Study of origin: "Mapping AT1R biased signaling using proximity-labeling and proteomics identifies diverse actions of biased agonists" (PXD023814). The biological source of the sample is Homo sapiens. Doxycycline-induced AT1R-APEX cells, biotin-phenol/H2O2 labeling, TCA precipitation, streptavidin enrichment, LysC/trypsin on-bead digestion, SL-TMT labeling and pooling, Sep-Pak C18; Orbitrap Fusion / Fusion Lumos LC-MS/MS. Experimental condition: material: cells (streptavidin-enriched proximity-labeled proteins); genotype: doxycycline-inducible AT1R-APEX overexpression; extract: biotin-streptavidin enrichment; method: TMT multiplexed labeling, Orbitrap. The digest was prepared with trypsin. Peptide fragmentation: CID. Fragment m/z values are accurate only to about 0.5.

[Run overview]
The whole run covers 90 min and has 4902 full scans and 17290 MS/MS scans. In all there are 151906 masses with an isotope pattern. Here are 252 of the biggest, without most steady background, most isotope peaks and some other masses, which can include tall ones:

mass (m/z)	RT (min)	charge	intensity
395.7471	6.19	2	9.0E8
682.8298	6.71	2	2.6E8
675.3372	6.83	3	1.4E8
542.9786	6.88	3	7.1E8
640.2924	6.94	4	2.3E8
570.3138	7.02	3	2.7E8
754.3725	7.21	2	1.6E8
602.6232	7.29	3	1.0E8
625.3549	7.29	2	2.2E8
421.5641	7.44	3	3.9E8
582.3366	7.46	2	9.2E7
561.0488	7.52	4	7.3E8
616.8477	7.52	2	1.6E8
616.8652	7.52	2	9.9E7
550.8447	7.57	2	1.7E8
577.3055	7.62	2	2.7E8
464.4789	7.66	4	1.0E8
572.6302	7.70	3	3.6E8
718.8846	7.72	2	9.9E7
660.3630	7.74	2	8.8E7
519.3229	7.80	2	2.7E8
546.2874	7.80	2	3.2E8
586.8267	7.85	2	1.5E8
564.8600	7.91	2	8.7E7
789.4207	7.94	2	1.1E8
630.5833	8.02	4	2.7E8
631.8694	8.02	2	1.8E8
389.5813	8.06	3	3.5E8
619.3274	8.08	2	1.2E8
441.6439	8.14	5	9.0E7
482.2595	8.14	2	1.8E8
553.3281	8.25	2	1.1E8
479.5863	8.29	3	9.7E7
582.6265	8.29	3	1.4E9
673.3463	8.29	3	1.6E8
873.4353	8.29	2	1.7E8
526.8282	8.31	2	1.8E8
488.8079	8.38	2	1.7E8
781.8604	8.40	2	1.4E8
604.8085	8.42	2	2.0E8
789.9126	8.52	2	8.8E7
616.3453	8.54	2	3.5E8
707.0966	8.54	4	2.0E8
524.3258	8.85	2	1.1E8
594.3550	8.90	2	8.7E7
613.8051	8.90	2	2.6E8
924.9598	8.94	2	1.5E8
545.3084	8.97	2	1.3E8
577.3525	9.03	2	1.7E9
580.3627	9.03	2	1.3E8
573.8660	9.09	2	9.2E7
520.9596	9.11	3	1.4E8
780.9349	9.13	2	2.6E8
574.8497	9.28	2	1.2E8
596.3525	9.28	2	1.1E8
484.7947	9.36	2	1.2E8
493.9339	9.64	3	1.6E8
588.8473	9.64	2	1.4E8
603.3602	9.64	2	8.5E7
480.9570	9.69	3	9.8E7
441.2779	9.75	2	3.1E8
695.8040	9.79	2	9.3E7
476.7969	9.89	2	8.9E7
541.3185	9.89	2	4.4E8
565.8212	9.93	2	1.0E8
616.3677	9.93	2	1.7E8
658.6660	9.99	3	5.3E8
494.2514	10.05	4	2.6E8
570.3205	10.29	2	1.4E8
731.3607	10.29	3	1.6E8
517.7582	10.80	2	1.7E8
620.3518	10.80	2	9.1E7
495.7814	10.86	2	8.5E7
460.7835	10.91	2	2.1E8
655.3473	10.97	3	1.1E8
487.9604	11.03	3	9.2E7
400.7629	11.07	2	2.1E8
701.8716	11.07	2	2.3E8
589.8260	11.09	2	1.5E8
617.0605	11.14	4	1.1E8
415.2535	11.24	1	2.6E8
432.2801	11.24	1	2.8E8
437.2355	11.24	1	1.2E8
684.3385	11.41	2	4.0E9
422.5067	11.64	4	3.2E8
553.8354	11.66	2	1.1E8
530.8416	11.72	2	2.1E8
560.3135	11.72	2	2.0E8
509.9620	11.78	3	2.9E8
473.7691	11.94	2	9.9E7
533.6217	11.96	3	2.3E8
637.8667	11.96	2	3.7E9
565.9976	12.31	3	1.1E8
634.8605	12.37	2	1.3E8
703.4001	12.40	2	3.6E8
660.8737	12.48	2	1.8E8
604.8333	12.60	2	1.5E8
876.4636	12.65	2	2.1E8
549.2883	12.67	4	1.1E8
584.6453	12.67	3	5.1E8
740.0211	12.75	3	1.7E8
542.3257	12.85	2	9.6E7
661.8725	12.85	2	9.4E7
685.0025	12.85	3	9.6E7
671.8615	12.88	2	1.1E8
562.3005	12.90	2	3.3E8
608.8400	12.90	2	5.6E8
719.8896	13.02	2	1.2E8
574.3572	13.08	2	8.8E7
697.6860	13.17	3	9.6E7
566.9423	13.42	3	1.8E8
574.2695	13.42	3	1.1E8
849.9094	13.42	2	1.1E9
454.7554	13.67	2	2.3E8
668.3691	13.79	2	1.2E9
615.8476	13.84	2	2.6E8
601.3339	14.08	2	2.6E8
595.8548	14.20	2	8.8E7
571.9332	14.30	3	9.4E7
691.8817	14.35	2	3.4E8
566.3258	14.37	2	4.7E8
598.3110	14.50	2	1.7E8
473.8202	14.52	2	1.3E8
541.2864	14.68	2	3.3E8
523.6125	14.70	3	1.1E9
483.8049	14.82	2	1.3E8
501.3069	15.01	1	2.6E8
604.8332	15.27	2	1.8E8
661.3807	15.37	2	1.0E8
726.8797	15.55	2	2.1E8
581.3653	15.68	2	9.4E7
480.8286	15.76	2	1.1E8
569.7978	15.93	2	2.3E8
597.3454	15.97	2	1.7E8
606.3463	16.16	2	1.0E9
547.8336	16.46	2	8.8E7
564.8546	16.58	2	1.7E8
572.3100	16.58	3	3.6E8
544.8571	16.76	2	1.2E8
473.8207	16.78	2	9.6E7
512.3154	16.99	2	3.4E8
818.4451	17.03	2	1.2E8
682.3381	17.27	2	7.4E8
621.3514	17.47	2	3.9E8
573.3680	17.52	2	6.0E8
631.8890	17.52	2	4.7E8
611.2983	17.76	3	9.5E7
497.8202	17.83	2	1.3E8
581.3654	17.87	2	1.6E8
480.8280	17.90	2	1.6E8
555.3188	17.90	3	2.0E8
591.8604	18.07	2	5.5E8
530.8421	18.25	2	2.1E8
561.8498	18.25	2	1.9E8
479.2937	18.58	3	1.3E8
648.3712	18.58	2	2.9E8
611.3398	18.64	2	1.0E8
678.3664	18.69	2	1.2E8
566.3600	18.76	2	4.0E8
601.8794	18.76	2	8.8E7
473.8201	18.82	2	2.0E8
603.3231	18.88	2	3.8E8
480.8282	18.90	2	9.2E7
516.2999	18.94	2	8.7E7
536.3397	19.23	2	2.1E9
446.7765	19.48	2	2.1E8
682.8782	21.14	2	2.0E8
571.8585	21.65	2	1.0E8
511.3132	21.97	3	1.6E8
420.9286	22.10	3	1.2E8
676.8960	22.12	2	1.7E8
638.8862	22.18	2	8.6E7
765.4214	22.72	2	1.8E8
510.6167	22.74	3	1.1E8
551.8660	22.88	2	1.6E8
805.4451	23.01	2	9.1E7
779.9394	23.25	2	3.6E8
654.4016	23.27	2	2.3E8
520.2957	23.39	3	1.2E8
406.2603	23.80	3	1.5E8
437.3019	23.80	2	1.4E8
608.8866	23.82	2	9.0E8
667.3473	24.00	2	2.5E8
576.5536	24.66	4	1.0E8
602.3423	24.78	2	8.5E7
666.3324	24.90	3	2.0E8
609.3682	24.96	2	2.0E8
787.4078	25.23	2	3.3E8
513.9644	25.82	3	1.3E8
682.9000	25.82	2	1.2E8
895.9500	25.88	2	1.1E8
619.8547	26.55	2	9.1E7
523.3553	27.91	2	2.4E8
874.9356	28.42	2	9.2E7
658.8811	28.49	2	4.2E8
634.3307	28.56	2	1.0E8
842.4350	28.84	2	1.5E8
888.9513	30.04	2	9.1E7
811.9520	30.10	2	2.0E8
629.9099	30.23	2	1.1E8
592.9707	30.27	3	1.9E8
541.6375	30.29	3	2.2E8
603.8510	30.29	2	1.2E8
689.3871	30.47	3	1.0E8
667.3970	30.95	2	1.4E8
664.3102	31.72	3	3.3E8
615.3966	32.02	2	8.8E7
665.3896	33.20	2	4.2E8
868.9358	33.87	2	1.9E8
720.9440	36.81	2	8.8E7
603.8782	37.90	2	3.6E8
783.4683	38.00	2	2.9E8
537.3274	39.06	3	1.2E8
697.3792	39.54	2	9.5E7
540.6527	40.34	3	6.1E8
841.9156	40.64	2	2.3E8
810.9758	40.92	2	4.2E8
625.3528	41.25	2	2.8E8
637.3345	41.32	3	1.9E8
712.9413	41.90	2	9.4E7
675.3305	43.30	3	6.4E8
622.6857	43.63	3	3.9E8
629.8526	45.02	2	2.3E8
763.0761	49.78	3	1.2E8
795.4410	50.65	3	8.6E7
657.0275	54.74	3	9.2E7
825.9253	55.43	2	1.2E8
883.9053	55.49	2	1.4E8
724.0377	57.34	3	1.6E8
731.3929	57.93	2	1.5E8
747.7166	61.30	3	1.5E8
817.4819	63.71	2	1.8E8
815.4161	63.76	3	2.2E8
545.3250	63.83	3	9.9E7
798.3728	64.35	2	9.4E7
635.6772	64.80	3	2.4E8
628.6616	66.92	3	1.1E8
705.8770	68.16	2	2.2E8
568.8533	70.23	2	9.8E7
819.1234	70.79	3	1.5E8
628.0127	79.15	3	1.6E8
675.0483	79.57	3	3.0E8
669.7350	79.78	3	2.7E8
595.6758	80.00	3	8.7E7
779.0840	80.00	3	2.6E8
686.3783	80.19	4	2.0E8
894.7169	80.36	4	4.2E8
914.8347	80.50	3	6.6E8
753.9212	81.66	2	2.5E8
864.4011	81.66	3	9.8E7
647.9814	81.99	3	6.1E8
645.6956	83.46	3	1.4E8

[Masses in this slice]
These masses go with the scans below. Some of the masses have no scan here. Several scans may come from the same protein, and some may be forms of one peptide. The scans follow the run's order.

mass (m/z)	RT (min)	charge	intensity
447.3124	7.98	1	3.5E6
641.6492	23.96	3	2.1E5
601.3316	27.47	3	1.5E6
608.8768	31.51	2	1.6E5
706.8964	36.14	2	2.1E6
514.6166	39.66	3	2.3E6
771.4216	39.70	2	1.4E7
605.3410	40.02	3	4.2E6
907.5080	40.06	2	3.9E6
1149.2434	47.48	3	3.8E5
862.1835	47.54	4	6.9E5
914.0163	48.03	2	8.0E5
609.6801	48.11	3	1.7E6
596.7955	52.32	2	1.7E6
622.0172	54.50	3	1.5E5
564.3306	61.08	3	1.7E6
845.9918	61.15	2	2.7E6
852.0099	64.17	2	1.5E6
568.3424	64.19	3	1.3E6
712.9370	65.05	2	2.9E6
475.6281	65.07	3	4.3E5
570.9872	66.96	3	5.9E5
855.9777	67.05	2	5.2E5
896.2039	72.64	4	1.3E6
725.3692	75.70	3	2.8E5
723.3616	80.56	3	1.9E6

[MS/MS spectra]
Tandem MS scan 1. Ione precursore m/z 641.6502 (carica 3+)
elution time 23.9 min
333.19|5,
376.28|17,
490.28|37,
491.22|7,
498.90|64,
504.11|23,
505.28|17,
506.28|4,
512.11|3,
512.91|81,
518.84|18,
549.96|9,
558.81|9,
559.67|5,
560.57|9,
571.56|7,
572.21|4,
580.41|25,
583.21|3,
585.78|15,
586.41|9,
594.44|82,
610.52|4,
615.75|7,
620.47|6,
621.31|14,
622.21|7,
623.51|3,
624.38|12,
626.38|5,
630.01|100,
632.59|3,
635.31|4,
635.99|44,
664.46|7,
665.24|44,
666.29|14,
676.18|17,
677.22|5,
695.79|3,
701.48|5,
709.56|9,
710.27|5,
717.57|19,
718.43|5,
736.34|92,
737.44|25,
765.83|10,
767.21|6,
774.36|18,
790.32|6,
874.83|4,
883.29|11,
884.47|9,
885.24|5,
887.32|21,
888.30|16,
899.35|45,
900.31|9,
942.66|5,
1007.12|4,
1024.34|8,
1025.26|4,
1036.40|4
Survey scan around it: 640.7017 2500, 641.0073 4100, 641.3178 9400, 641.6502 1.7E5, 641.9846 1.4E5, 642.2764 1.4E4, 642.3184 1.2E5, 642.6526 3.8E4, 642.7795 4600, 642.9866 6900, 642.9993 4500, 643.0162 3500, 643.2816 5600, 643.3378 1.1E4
Peptide: [+229.1629]-MEWPNHYAC[+57.0215]EK[+229.1629] (confidence 99%)
Source protein: Flap endonuclease GEN homolog 1 (GEN1, Q17RS7)
Peak annotations:
376.28 y1
505.28 y2
665.24 y3
736.34 y4
899.35 y5
1036.40 y6
518.84 y6^2+
624.38 y8^2+
717.57 y9^2+
490.28 b2
676.18 b3
887.32 b5
1024.34 b6
512.91 b6^2+
594.44 b7^2+
630.01 b8^2+
774.36 b10^2+
491.22 b2 13C
506.28 y2 13C
666.29 y3 13C
677.22 b3 13C
737.44 y4 13C
900.31 y5 13C
1025.26 b6 13C

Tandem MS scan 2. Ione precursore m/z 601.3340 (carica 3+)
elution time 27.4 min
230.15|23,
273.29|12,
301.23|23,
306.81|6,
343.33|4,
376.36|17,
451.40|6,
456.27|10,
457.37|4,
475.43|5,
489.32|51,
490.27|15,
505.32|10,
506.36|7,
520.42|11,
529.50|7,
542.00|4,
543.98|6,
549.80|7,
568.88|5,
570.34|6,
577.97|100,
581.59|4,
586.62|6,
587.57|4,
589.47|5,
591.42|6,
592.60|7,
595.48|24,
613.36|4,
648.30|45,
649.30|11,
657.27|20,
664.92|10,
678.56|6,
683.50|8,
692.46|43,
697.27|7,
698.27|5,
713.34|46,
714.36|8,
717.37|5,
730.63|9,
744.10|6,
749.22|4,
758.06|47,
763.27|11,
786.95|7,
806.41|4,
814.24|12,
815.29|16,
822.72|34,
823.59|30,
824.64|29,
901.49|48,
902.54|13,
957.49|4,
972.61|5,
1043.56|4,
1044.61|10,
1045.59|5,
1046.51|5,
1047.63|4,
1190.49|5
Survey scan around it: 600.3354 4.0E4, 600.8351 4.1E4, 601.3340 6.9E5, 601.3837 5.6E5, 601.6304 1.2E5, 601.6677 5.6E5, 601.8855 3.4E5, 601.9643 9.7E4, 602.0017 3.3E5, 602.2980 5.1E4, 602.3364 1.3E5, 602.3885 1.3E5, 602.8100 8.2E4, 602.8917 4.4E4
Peptide: [+229.1629]-ILRPGGSEDASAMLR (confidence 90%)
Source protein: Thimet oligopeptidase (THOP1, P52888)
Peak annotations:
648.30 y6
763.27 y7
1190.49 y12
730.63 y14^2+
343.33 b1
456.27 b2
306.81 b3^2+
520.42 b8^2+
577.97 b9^2+
613.36 b10^2+
657.27 b11^2+
692.46 b12^2+
758.06 b13^2+
814.24 b14^2+
664.92 y13-H2O^2+
683.50 b12-H2O^2+
457.37 b2 13C
649.30 y6 13C

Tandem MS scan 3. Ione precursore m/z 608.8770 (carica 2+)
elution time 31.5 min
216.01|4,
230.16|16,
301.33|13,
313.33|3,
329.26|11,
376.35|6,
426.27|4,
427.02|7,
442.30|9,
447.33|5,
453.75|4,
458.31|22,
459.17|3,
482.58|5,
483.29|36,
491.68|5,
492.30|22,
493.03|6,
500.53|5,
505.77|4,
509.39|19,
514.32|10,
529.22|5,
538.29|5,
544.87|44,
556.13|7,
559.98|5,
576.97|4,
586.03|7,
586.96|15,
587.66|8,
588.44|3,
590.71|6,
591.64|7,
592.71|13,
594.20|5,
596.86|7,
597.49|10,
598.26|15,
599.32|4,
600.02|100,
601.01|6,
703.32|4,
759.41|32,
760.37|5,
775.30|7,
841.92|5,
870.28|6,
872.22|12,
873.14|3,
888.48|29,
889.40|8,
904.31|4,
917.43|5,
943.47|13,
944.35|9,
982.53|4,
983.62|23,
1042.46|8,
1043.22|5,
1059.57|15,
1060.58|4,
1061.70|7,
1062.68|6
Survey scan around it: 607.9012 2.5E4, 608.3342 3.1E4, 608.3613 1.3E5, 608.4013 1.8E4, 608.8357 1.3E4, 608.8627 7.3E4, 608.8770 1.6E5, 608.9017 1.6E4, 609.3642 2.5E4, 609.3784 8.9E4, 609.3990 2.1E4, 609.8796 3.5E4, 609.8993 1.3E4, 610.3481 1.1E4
Peptide: [+229.1629]-VLSTELAVR (confidence 99%)
Source protein: Multifunctional protein CAD (CAD, P27708)
Peak annotations:
458.31 y4
775.30 y7
888.48 y8
329.26 b1
442.30 b2
529.22 b3
759.41 b5
943.47 b7
1042.46 b8
301.33 a1
600.02 prec-H2O^2+
459.17 y4 13C
760.37 b5 13C
889.40 y8 13C
944.35 b7 13C

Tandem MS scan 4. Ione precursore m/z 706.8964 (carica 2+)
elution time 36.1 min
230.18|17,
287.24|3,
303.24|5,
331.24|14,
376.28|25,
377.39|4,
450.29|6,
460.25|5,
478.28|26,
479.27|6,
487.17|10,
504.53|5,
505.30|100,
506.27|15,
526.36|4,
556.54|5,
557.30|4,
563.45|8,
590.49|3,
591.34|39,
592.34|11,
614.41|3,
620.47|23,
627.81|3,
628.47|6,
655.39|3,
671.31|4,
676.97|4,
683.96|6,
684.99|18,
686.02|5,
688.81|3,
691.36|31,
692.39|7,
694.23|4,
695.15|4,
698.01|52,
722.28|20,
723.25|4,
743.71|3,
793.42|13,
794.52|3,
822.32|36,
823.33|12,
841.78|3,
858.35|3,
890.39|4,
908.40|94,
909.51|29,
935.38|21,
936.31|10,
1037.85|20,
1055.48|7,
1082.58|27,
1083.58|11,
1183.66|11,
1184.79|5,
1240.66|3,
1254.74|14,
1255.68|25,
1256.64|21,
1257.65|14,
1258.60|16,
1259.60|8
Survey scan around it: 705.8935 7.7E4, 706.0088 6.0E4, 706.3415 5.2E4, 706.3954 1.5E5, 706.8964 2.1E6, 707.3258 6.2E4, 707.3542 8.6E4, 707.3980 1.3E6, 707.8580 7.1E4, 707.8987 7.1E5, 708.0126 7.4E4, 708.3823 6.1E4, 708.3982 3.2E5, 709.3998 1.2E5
Peptide: [+229.1629]-TFLMADEK[+229.1629] (confidence 99%)
Source protein: Microtubule-actin cross-linking factor 1, isoforms 6/7 (MACF1, O94854)
Peak annotations:
376.28 y1
505.30 y2
620.47 y3
691.36 y4
822.32 y5
935.38 y6
1082.58 y7
331.24 b1
478.28 b2
591.34 b3
722.28 b4
793.42 b5
908.40 b6
460.25 b2-H2O
890.39 b6-H2O
303.24 a1
450.29 a2
563.45 a3
698.01 prec-H2O^2+
377.39 y1 13C
479.27 b2 13C
506.27 y2 13C
592.34 b3 13C
692.39 y4 13C
723.25 b4 13C
794.52 b5 13C
823.33 y5 13C
909.51 b6 13C
936.31 y6 13C
1083.58 y7 13C

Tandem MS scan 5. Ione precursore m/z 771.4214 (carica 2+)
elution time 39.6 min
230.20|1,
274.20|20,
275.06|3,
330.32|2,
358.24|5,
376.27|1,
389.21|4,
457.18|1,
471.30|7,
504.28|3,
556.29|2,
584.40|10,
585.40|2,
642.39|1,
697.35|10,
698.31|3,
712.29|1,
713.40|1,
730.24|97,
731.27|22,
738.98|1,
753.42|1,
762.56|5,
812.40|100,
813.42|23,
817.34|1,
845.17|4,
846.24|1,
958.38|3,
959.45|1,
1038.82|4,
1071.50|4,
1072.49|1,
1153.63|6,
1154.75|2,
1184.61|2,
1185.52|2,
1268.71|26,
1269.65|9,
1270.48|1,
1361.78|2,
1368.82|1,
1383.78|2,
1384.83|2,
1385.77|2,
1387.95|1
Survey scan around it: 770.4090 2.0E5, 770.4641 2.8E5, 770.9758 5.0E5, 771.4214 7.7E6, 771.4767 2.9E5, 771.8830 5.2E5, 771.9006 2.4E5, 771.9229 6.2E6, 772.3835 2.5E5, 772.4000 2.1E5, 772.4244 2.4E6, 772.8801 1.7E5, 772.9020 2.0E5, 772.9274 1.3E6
Peptide: [+229.1629]-QLLIDPEDDVR (confidence 99%)
Source protein: Cadherin-2 (CDH2, P19022) (or a close relative)
Peak annotations:
274.20 y2
389.21 y3
504.28 y4
730.24 y6
958.38 y8
1071.50 y9
1184.61 y10
358.24 b1
471.30 b2
584.40 b3
697.35 b4
812.40 b5
1153.63 b8
1268.71 b9
762.56 prec-H2O^2+
585.40 b3 13C
698.31 b4 13C
731.27 y6 13C
813.42 b5 13C
959.45 y8 13C
1072.49 y9 13C
1154.75 b8 13C
1185.52 y10 13C
1269.65 b9 13C

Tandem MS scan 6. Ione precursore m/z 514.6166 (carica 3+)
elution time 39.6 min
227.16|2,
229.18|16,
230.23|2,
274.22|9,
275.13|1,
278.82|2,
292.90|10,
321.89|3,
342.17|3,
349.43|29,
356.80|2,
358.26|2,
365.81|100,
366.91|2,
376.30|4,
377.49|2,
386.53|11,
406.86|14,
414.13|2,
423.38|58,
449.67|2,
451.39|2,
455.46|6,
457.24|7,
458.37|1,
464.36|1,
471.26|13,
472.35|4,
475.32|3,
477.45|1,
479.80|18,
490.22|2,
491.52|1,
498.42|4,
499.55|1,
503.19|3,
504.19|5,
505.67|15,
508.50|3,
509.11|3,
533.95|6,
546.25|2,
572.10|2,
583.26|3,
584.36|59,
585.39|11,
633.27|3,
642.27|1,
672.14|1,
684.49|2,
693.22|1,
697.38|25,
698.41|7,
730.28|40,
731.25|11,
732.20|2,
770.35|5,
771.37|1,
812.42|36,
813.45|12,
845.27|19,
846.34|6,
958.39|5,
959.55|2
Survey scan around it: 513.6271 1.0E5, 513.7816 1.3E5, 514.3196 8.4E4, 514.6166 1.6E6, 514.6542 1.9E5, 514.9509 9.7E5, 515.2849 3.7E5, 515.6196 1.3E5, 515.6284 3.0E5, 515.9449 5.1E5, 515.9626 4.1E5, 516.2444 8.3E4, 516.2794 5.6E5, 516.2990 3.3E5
Same neutral mass as scan 5, in a different charge state and at about the same time. Shared peaks include scan 5's b2, b3, b4, b5, y2, y4, y6 and y8.
Peptide: [+229.1629]-QLLIDPEDDVR (confidence 99%)
Source protein: Cadherin-2 (CDH2, P19022) (or a close relative)
Peak annotations:
274.22 y2
504.19 y4
633.27 y5
730.28 y6
365.81 y6^2+
845.27 y7
423.38 y7^2+
958.39 y8
479.80 y8^2+
471.26 b2
584.36 b3
292.90 b3^2+
697.38 b4
349.43 b4^2+
812.42 b5
406.86 b5^2+
455.46 b6^2+
472.35 b2 13C
585.39 b3 13C
698.41 b4 13C
731.25 y6 13C
813.45 b5 13C
846.34 y7 13C
959.55 y8 13C

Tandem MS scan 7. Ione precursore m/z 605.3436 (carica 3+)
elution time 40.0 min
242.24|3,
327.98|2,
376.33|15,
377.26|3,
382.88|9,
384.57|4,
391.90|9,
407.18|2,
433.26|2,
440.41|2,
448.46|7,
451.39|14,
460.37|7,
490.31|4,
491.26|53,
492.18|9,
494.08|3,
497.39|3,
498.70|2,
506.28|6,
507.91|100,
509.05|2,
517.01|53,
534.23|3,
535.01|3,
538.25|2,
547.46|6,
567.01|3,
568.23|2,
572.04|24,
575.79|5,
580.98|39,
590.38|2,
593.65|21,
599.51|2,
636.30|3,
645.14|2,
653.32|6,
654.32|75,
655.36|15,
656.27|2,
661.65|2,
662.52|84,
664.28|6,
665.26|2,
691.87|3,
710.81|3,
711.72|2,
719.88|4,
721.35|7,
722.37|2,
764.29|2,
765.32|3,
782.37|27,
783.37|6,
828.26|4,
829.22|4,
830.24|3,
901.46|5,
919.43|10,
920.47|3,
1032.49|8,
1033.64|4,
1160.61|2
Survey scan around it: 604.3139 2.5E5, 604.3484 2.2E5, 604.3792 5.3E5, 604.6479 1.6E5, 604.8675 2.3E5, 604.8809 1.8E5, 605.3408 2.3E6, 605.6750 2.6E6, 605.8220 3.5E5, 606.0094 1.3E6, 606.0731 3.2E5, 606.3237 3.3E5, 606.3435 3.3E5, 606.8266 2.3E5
Peptide: [+229.1629]-YLSAGPTLQYDK[+229.1629] (confidence 99%)
Source protein: Vang-like protein 1 (VANGL1, Q8TAA9)
Peak annotations:
376.33 y1
491.26 y2
654.32 y3
782.37 y4
391.90 y4^2+
498.70 y6^2+
547.46 y7^2+
575.79 y8^2+
506.28 b2
664.28 b4
721.35 b5
919.43 b7
460.37 b7^2+
1032.49 b8
517.01 b8^2+
1160.61 b9
580.98 b9^2+
662.52 b10^2+
719.88 b11^2+
765.32 y4-NH3
901.46 b7-H2O
451.39 b7-H2O^2+
507.91 b8-H2O^2+
572.04 b9-H2O^2+
653.32 b10-H2O^2+
377.26 y1 13C
492.18 y2 13C
655.36 y3 13C
665.26 b4 13C
722.37 b5 13C
783.37 y4 13C
920.47 b7 13C
1033.64 b8 13C

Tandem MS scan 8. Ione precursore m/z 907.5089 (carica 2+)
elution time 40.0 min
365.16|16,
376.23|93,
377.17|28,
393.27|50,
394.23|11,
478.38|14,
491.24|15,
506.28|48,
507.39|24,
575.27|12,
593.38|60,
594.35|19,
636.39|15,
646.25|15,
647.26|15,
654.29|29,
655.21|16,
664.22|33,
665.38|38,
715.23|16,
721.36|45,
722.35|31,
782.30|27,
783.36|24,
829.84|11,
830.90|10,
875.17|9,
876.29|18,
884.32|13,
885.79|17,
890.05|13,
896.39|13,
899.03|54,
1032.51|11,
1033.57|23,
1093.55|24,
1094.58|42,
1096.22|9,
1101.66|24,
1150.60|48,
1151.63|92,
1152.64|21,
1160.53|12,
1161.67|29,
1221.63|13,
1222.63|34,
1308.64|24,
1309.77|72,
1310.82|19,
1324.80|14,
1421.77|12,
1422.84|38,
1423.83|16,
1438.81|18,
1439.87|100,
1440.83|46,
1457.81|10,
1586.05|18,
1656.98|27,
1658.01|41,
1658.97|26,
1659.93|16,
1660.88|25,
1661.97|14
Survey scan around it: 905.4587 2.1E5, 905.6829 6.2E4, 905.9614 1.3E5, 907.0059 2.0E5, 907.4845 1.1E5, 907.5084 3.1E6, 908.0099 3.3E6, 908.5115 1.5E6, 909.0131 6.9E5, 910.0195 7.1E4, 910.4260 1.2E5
Same neutral mass as scan 7, at another charge and at about the same time. The peaks in common include scan 7's b4, b5, b8, b9, y1, y2, y3 and y4.
Peptide: [+229.1629]-YLSAGPTLQYDK[+229.1629] (confidence 99%)
Source protein: Vang-like protein 1 (VANGL1, Q8TAA9)
Peak annotations:
376.23 y1
491.24 y2
654.29 y3
782.30 y4
1093.55 y7
1150.60 y8
1221.63 y9
1308.64 y10
1421.77 y11
393.27 b1
506.28 b2
593.38 b3
664.22 b4
721.36 b5
1032.51 b8
1160.53 b9
1438.81 b11
575.27 b3-H2O
646.25 b4-H2O
365.16 a1
478.38 a2
636.39 a4
377.17 y1 13C
394.23 b1 13C
594.35 b3 13C
655.21 y3 13C

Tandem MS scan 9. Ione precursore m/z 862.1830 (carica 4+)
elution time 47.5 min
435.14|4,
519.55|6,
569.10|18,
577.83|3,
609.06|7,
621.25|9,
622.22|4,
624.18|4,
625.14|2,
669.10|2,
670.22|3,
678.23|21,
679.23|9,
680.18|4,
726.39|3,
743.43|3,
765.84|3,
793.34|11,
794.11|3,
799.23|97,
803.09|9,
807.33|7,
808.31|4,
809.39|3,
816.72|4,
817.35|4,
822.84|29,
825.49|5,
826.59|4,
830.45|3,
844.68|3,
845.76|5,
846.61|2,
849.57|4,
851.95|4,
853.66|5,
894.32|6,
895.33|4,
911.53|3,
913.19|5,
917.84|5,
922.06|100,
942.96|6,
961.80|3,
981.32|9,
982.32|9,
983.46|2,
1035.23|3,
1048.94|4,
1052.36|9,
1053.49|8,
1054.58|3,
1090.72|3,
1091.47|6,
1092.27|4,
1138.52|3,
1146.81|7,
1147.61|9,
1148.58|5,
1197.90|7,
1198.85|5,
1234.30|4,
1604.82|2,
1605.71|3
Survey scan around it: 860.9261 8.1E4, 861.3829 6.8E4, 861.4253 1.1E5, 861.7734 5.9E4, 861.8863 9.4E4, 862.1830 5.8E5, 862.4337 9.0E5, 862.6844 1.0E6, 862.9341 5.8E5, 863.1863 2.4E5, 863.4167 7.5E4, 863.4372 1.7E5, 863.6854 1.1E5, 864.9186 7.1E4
Peptide: [+229.1629]-LNPDGVETVNDTK[+229.1629]PELNVASSEGGEMER (confidence 99%)
Source protein: Microtubule-actin cross-linking factor 1, isoforms 6/7 (MACF1, O94854)
Peak annotations:
435.14 y3
621.25 y5
678.23 y6
807.33 y7
894.32 y8
981.32 y9
1052.36 y10
1604.82 y15
803.09 y15^2+
726.39 b5
825.49 b6
622.22 y5 13C
679.23 y6 13C
895.33 y8 13C
1605.71 y15 13C

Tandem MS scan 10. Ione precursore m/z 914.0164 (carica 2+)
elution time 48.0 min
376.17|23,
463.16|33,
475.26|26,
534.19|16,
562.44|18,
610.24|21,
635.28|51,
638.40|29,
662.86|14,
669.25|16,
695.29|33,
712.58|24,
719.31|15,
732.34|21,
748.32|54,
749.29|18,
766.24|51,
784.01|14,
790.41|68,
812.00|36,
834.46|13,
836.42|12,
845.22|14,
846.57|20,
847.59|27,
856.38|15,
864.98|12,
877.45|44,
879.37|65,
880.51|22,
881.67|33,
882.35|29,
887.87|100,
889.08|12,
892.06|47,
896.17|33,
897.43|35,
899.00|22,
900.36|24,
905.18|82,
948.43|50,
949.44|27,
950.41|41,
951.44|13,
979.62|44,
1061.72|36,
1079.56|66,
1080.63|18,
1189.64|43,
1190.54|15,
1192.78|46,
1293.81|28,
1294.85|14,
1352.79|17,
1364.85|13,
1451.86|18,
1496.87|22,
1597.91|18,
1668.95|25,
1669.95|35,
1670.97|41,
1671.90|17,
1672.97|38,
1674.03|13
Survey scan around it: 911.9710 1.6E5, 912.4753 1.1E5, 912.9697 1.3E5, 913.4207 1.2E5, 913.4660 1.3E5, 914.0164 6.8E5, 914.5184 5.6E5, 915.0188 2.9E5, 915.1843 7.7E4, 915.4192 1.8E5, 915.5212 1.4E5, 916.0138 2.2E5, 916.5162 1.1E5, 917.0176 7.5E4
Peptide: [+229.1629]-TGSYGALAEITASK[+229.1629] (confidence 99%)
Source protein: Protein phosphatase 1 regulatory subunit 12A (PPP1R12A, O14974)
Peak annotations:
376.17 y1
463.16 y2
534.19 y3
635.28 y4
877.45 y6
948.43 y7
1061.72 y8
1189.64 y10
1352.79 y11
475.26 b3
695.29 b5
766.24 b6
879.37 b7
950.41 b8
1079.56 b9
610.24 a4
748.32 y5 or b6-H2O
905.18 prec-H2O^2+
880.51 b7 13C
949.44 y7 13C
951.44 b8 13C
1080.63 b9 13C
1190.54 y10 13C

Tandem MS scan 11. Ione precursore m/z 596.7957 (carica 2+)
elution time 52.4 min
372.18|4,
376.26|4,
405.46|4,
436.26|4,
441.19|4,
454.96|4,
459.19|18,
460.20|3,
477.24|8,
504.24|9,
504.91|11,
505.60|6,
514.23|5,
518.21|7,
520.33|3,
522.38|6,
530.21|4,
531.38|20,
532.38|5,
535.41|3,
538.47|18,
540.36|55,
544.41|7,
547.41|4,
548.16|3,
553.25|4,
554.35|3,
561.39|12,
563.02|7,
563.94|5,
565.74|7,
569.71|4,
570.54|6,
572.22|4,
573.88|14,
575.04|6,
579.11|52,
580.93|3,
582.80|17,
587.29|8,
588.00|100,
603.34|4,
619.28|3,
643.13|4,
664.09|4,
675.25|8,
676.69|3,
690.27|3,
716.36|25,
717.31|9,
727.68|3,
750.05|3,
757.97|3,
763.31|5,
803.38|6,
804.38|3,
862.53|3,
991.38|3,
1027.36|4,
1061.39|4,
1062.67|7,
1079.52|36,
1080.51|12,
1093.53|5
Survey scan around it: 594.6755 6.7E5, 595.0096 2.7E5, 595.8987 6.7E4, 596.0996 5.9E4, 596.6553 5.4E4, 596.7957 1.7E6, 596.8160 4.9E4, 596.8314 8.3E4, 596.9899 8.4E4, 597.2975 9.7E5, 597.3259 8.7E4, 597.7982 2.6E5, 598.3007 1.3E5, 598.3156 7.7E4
Peptide: no peptide assigned

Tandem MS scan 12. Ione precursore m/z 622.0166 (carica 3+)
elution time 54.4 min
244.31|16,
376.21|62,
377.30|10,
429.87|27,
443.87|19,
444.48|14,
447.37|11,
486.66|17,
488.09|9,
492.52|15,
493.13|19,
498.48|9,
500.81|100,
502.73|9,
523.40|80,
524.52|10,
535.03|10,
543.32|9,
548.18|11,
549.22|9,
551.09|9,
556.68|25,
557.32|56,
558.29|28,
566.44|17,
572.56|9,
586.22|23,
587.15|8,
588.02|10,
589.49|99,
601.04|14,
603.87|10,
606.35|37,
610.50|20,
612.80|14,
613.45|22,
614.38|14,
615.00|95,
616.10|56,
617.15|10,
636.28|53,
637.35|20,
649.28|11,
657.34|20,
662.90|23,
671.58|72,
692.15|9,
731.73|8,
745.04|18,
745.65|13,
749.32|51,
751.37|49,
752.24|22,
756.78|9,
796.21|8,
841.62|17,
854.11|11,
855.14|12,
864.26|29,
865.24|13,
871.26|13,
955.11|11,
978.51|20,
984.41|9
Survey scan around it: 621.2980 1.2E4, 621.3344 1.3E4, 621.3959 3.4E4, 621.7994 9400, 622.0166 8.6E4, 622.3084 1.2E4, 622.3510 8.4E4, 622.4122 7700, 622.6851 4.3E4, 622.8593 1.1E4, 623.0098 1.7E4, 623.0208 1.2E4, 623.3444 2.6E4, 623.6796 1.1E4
Peptide: [+229.1629]-DLQYHNLDLFK[+229.1629] (confidence 99%)
Source protein: FAST kinase domain-containing protein 2, mitochondrial (FASTKD2, Q9NYY8)
Peak annotations:
376.21 y1
523.40 y2
636.28 y3
751.37 y4
978.51 y6
586.22 b3
749.32 b4
443.87 b5^2+
500.81 b6^2+
557.32 b7^2+
615.00 b8^2+
671.58 b9^2+
745.04 b10^2+
377.30 y1 13C
524.52 y2 13C
587.15 b3 13C
637.35 y3 13C
752.24 y4 13C

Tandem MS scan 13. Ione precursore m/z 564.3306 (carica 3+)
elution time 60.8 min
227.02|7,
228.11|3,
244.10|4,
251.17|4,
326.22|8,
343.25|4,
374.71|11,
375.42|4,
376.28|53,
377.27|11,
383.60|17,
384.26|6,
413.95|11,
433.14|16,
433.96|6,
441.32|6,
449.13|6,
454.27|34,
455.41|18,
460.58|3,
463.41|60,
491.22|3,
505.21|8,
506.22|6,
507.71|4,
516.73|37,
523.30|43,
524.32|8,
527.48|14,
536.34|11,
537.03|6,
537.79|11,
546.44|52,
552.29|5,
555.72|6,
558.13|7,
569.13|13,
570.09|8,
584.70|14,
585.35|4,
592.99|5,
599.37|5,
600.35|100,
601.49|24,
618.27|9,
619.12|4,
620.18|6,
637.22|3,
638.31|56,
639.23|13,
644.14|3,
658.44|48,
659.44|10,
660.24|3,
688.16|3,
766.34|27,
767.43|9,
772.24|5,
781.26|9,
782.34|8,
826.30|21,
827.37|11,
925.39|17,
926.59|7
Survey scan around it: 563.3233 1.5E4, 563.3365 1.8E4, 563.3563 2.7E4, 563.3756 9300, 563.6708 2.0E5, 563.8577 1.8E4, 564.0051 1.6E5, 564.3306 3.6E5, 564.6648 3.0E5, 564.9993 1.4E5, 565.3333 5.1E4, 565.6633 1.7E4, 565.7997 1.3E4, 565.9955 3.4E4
Peptide: [+229.1629]-SIGIPEVQDFK[+229.1629] (confidence 99%)
Source protein: Microtubule-actin cross-linking factor 1, isoforms 6/7 (MACF1, O94854)
Peak annotations:
376.28 y1
523.30 y2
638.31 y3
766.34 y4
383.60 y4^2+
433.14 y5^2+
546.44 y7^2+
600.35 b4
826.30 b6
413.95 b6^2+
925.39 b7
463.41 b7^2+
527.48 b8^2+
584.70 b9^2+
658.44 b10^2+
454.27 b7-H2O^2+
377.27 y1 13C
524.32 y2 13C
601.49 b4 13C
639.23 y3 13C
767.43 y4 13C
827.37 b6 13C

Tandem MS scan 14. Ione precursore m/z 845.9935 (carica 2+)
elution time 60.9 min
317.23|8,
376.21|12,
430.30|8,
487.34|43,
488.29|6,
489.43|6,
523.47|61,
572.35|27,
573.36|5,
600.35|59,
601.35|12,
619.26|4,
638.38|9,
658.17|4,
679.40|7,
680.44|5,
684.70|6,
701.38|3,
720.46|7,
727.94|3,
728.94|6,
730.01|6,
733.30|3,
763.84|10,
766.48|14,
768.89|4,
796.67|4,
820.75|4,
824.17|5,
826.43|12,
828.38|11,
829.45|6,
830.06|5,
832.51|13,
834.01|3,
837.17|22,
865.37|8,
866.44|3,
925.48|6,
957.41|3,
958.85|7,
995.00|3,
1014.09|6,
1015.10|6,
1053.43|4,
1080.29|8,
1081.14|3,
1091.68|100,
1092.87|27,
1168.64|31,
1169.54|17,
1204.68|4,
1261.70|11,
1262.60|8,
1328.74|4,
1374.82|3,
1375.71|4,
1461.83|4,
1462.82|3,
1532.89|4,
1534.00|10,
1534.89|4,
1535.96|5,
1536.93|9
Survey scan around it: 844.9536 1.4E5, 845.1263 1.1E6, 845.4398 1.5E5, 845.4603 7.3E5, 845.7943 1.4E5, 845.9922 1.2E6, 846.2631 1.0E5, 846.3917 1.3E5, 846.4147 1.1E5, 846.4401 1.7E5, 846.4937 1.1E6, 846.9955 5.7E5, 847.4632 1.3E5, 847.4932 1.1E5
The same neutral mass as scan 13, at another charge and at about the same time. Recurring here: that scan's b4, b6, b7, y1, y2, y3 and y4.
Peptide: [+229.1629]-SIGIPEVQDFK[+229.1629] (confidence 99%)
Source protein: Microtubule-actin cross-linking factor 1, isoforms 6/7 (MACF1, O94854)
Peak annotations:
376.21 y1
523.47 y2
638.38 y3
766.48 y4
1091.68 y7
1204.68 y8
1261.70 y9
1374.82 y10
317.23 b1
430.30 b2
487.34 b3
600.35 b4
826.43 b6
925.48 b7
1168.64 b9
679.40 b5-H2O
572.35 a4
837.17 prec-H2O^2+
488.29 b3 13C
601.35 b4 13C
1092.87 y7 13C
1169.54 b9 13C
1262.60 y9 13C

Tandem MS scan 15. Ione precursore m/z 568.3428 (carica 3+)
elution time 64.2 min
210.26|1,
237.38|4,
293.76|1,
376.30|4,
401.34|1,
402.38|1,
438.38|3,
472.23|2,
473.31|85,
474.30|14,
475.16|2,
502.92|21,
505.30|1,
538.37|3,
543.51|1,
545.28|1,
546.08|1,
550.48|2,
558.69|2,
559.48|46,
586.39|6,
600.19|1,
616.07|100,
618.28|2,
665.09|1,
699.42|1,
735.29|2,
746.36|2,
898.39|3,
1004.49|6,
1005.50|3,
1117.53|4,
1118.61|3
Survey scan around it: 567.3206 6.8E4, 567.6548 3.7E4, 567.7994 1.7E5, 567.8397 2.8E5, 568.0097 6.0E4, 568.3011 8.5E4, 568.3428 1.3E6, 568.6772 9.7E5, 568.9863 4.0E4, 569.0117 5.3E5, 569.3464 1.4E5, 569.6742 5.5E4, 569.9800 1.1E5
Peptide: [+229.1629]-GFLAQEELLPK[+229.1629] (confidence 99%)
Source protein: Merlin (NF2, P35240)
Peak annotations:
376.30 y1
473.31 y2
237.38 y2^2+
586.39 y3
746.36 b5
438.38 b6^2+
1004.49 b7
502.92 b7^2+
1117.53 b8
559.48 b8^2+
616.07 b9^2+
474.30 y2 13C
1005.50 b7 13C
1118.61 b8 13C

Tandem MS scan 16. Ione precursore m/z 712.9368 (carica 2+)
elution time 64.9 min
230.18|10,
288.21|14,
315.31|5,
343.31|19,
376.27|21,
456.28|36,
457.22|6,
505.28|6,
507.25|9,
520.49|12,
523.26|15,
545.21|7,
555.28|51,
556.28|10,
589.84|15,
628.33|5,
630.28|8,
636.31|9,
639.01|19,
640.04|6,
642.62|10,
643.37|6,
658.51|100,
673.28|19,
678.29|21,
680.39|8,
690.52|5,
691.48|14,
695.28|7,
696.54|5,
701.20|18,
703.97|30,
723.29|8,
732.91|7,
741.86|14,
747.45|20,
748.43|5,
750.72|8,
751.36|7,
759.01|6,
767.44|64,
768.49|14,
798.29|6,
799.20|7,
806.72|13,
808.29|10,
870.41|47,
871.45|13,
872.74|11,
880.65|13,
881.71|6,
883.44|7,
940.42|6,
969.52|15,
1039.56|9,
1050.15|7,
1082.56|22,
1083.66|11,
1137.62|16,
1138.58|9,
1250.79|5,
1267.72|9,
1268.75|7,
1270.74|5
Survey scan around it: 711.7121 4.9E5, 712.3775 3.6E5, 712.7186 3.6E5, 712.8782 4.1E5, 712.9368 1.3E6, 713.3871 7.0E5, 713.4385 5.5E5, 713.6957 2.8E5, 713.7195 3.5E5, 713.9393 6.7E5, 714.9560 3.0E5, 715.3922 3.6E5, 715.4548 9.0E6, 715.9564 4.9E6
Peptide: [+229.1629]-LLVPDIQEIR (confidence 99%)
Source protein: Kinesin-like protein KIF1A (KIF1A, Q12756)
Peak annotations:
288.21 y2
545.21 y4
658.51 y5
870.41 y7
969.52 y8
1082.56 y9
343.31 b1
456.28 b2
555.28 b3
767.44 b5
880.65 b6
1137.62 b8
1250.79 b9
315.31 a1
703.97 prec-H2O^2+
457.22 b2 13C
556.28 b3 13C
768.49 b5 13C
871.45 y7 13C
881.71 b6 13C
1083.66 y9 13C
1138.58 b8 13C

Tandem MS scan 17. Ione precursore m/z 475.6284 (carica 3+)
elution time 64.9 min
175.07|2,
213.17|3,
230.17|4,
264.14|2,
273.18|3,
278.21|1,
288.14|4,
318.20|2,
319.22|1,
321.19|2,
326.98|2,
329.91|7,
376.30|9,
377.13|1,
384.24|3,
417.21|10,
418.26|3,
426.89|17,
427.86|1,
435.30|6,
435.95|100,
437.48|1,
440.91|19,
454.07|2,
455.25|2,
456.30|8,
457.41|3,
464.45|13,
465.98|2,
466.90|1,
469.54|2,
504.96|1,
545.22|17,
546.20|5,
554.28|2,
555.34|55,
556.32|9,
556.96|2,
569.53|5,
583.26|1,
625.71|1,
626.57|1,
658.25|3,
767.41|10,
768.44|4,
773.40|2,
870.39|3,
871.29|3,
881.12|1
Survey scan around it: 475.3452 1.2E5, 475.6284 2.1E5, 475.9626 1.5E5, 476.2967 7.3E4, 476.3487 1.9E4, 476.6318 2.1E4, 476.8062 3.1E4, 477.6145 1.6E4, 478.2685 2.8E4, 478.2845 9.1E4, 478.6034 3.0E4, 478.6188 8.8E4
Same neutral mass as scan 16, in a different charge state and at about the same time. Shared peaks include that scan's b2, b3, b5, y2, y4, y5 and y7.
Peptide: [+229.1629]-LLVPDIQEIR (confidence 99%)
Source protein: Kinesin-like protein KIF1A (KIF1A, Q12756)
Peak annotations:
288.14 y2
417.21 y3
545.22 y4
273.18 y4^2+
658.25 y5
329.91 y5^2+
870.39 y7
435.95 y7^2+
456.30 b2
555.34 b3
767.41 b5
384.24 b5^2+
440.91 b6^2+
426.89 y7-H2O^2+
418.26 y3 13C
546.20 y4 13C
556.32 b3 13C
768.44 b5 13C

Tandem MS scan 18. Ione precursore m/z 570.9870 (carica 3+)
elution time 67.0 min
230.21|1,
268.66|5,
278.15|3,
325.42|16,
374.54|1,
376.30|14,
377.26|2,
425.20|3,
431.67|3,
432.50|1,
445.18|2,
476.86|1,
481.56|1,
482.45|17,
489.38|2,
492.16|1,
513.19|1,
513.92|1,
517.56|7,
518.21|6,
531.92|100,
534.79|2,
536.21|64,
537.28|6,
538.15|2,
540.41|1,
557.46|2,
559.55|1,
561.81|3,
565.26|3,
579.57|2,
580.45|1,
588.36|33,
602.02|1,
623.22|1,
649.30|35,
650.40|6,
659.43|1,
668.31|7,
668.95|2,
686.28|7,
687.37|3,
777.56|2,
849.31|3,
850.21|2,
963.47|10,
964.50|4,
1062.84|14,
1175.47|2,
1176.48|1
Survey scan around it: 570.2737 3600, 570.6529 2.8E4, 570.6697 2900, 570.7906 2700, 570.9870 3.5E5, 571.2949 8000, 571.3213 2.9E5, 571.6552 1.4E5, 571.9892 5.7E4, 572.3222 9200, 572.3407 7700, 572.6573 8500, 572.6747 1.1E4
Peptide: [+229.1629]-DDLLYNVIC[+57.0215]K[+229.1629] (confidence 99%)
Source protein: Ephrin type-B receptor 3 (EPHB3, P54753)
Peak annotations:
376.30 y1
536.21 y2
268.66 y2^2+
649.30 y3
325.42 y3^2+
431.67 y5^2+
686.28 b4
849.31 b5
425.20 b5^2+
963.47 b6
482.45 b6^2+
1062.84 b7
531.92 b7^2+
588.36 b8^2+
518.21 y2-H2O
565.26 prec-H2O^3+
377.26 y1 13C
537.28 y2 13C
650.40 y3 13C
687.37 b4 13C
850.21 b5 13C
964.50 b6 13C

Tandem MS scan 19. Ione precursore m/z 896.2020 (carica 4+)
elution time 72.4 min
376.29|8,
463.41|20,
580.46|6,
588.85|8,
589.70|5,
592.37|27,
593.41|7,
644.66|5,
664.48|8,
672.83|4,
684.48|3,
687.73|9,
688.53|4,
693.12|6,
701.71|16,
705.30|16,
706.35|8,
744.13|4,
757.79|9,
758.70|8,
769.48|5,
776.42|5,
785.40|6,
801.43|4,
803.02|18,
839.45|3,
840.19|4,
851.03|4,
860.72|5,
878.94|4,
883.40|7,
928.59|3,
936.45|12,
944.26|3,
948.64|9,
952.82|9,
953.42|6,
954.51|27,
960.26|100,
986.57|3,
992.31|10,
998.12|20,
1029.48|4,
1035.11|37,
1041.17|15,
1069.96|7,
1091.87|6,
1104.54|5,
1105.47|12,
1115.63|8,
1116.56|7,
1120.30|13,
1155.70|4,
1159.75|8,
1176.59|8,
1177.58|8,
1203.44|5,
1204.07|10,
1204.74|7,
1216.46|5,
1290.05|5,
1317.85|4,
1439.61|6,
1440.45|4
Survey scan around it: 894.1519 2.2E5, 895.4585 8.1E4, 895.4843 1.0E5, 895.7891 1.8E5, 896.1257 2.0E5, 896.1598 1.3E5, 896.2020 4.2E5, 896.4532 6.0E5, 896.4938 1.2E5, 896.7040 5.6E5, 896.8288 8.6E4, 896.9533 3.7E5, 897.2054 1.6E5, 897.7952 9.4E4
Peptide: no confident match

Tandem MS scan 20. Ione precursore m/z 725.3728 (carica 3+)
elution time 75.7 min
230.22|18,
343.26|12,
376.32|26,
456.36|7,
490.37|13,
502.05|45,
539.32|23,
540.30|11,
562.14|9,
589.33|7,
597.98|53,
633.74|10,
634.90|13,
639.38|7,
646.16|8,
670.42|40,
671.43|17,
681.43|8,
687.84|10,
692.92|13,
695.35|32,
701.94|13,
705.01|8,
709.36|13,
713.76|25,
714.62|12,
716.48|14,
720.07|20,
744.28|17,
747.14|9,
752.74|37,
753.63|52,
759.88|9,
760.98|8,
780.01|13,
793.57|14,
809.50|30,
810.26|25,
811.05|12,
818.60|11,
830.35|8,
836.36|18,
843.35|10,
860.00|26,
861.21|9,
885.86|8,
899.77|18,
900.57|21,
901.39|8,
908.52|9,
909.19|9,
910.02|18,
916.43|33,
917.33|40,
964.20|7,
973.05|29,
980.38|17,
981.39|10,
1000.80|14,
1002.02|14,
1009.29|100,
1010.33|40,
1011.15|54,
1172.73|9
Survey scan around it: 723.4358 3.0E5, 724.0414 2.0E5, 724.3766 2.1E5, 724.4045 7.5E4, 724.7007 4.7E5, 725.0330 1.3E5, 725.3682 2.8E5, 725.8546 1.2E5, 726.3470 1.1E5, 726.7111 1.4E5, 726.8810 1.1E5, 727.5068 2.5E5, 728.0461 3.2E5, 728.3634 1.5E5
Peptide: no confident match

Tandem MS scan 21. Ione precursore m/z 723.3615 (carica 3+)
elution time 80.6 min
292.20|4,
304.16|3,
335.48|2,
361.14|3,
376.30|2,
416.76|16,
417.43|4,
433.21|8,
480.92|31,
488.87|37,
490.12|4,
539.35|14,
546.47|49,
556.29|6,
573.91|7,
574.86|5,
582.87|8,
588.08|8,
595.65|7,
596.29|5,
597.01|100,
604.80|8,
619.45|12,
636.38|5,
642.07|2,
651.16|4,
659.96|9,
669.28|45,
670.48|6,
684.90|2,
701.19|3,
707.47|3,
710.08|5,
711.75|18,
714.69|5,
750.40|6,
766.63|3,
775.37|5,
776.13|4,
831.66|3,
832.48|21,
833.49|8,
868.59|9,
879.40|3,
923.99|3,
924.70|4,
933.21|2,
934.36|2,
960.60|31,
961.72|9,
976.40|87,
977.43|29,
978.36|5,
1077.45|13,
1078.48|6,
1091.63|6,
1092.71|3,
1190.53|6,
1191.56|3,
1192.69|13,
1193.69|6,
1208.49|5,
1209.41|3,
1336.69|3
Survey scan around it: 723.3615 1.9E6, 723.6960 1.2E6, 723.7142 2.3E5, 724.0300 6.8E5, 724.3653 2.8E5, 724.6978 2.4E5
Peptide: [+229.1629]-VINLYQMTPEMWEER (confidence 99%)
Source protein: Merlin (NF2, P35240)
Peak annotations:
304.16 y2
433.21 y3
619.45 y4
879.40 y6
976.40 y7
488.87 y7^2+
1077.45 y8
1208.49 y9
604.80 y9^2+
1336.69 y10
669.28 y10^2+
556.29 b3
832.48 b5
416.76 b5^2+
960.60 b6
480.92 b6^2+
1091.63 b7
546.47 b7^2+
1192.69 b8
597.01 b8^2+
775.37 b11^2+
868.59 b12^2+
1190.53 y9-H2O
659.96 y10-H2O^2+
636.38 b9-H2O^2+
923.99 b13-H2O^2+
539.35 y8^2+ or b3-NH3
833.49 b5 13C
961.72 b6 13C
977.43 y7 13C
1078.48 y8 13C
1092.71 b7 13C
1191.56 y9-H2O 13C
1193.69 b8 13C
1209.41 y9 13C

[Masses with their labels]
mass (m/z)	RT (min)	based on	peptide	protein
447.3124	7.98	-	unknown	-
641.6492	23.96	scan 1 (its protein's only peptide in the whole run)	[+229.1629]-MEWPNHYAC[+57.0215]EK[+229.1629]	GEN1 (rests on one peptide)
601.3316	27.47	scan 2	[+229.1629]-ILRPGGSEDASAMLR	THOP1
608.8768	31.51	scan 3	[+229.1629]-VLSTELAVR	CAD
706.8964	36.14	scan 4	[+229.1629]-TFLMADEK[+229.1629]	MACF1
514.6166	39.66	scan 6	[+229.1629]-QLLIDPEDDVR	CDH2 (or a close relative)
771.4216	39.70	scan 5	[+229.1629]-QLLIDPEDDVR	CDH2 (or a close relative)
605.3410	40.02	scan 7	[+229.1629]-YLSAGPTLQYDK[+229.1629]	VANGL1
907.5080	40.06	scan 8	[+229.1629]-YLSAGPTLQYDK[+229.1629]	VANGL1
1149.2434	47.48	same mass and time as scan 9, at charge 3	[+229.1629]-LNPDGVETVNDTK[+229.1629]PELNVASSEGGEMER	MACF1
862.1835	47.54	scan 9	[+229.1629]-LNPDGVETVNDTK[+229.1629]PELNVASSEGGEMER	MACF1
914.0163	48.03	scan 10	[+229.1629]-TGSYGALAEITASK[+229.1629]	PPP1R12A
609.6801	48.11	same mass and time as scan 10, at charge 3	[+229.1629]-TGSYGALAEITASK[+229.1629]	PPP1R12A
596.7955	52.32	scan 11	unknown	-
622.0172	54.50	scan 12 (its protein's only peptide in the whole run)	[+229.1629]-DLQYHNLDLFK[+229.1629]	FASTKD2 (rests on one peptide)
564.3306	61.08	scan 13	[+229.1629]-SIGIPEVQDFK[+229.1629]	MACF1
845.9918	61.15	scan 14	[+229.1629]-SIGIPEVQDFK[+229.1629]	MACF1
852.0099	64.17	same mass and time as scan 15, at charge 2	[+229.1629]-GFLAQEELLPK[+229.1629]	NF2
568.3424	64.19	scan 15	[+229.1629]-GFLAQEELLPK[+229.1629]	NF2
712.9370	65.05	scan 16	[+229.1629]-LLVPDIQEIR	KIF1A
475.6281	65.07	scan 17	[+229.1629]-LLVPDIQEIR	KIF1A
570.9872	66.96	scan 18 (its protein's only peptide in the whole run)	[+229.1629]-DDLLYNVIC[+57.0215]K[+229.1629]	EPHB3 (rests on one peptide)
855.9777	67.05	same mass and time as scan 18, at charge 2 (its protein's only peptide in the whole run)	[+229.1629]-DDLLYNVIC[+57.0215]K[+229.1629]	EPHB3 (rests on one peptide)
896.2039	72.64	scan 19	unknown	-
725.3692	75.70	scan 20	unknown	-
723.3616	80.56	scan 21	[+229.1629]-VINLYQMTPEMWEER	NF2

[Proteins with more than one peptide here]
- Scans 4, 9, 13 and 14: 3 peptides of Microtubule-actin cross-linking factor 1, isoforms 6/7 (MACF1, O94854). These scans cover residues 200-210, 347-354 and 772-799 of its 3515 residues.
- Scans 15 and 21: 2 peptides of Merlin (NF2, P35240). These scans cover residues 161-171 and 173-187 of its 595 residues.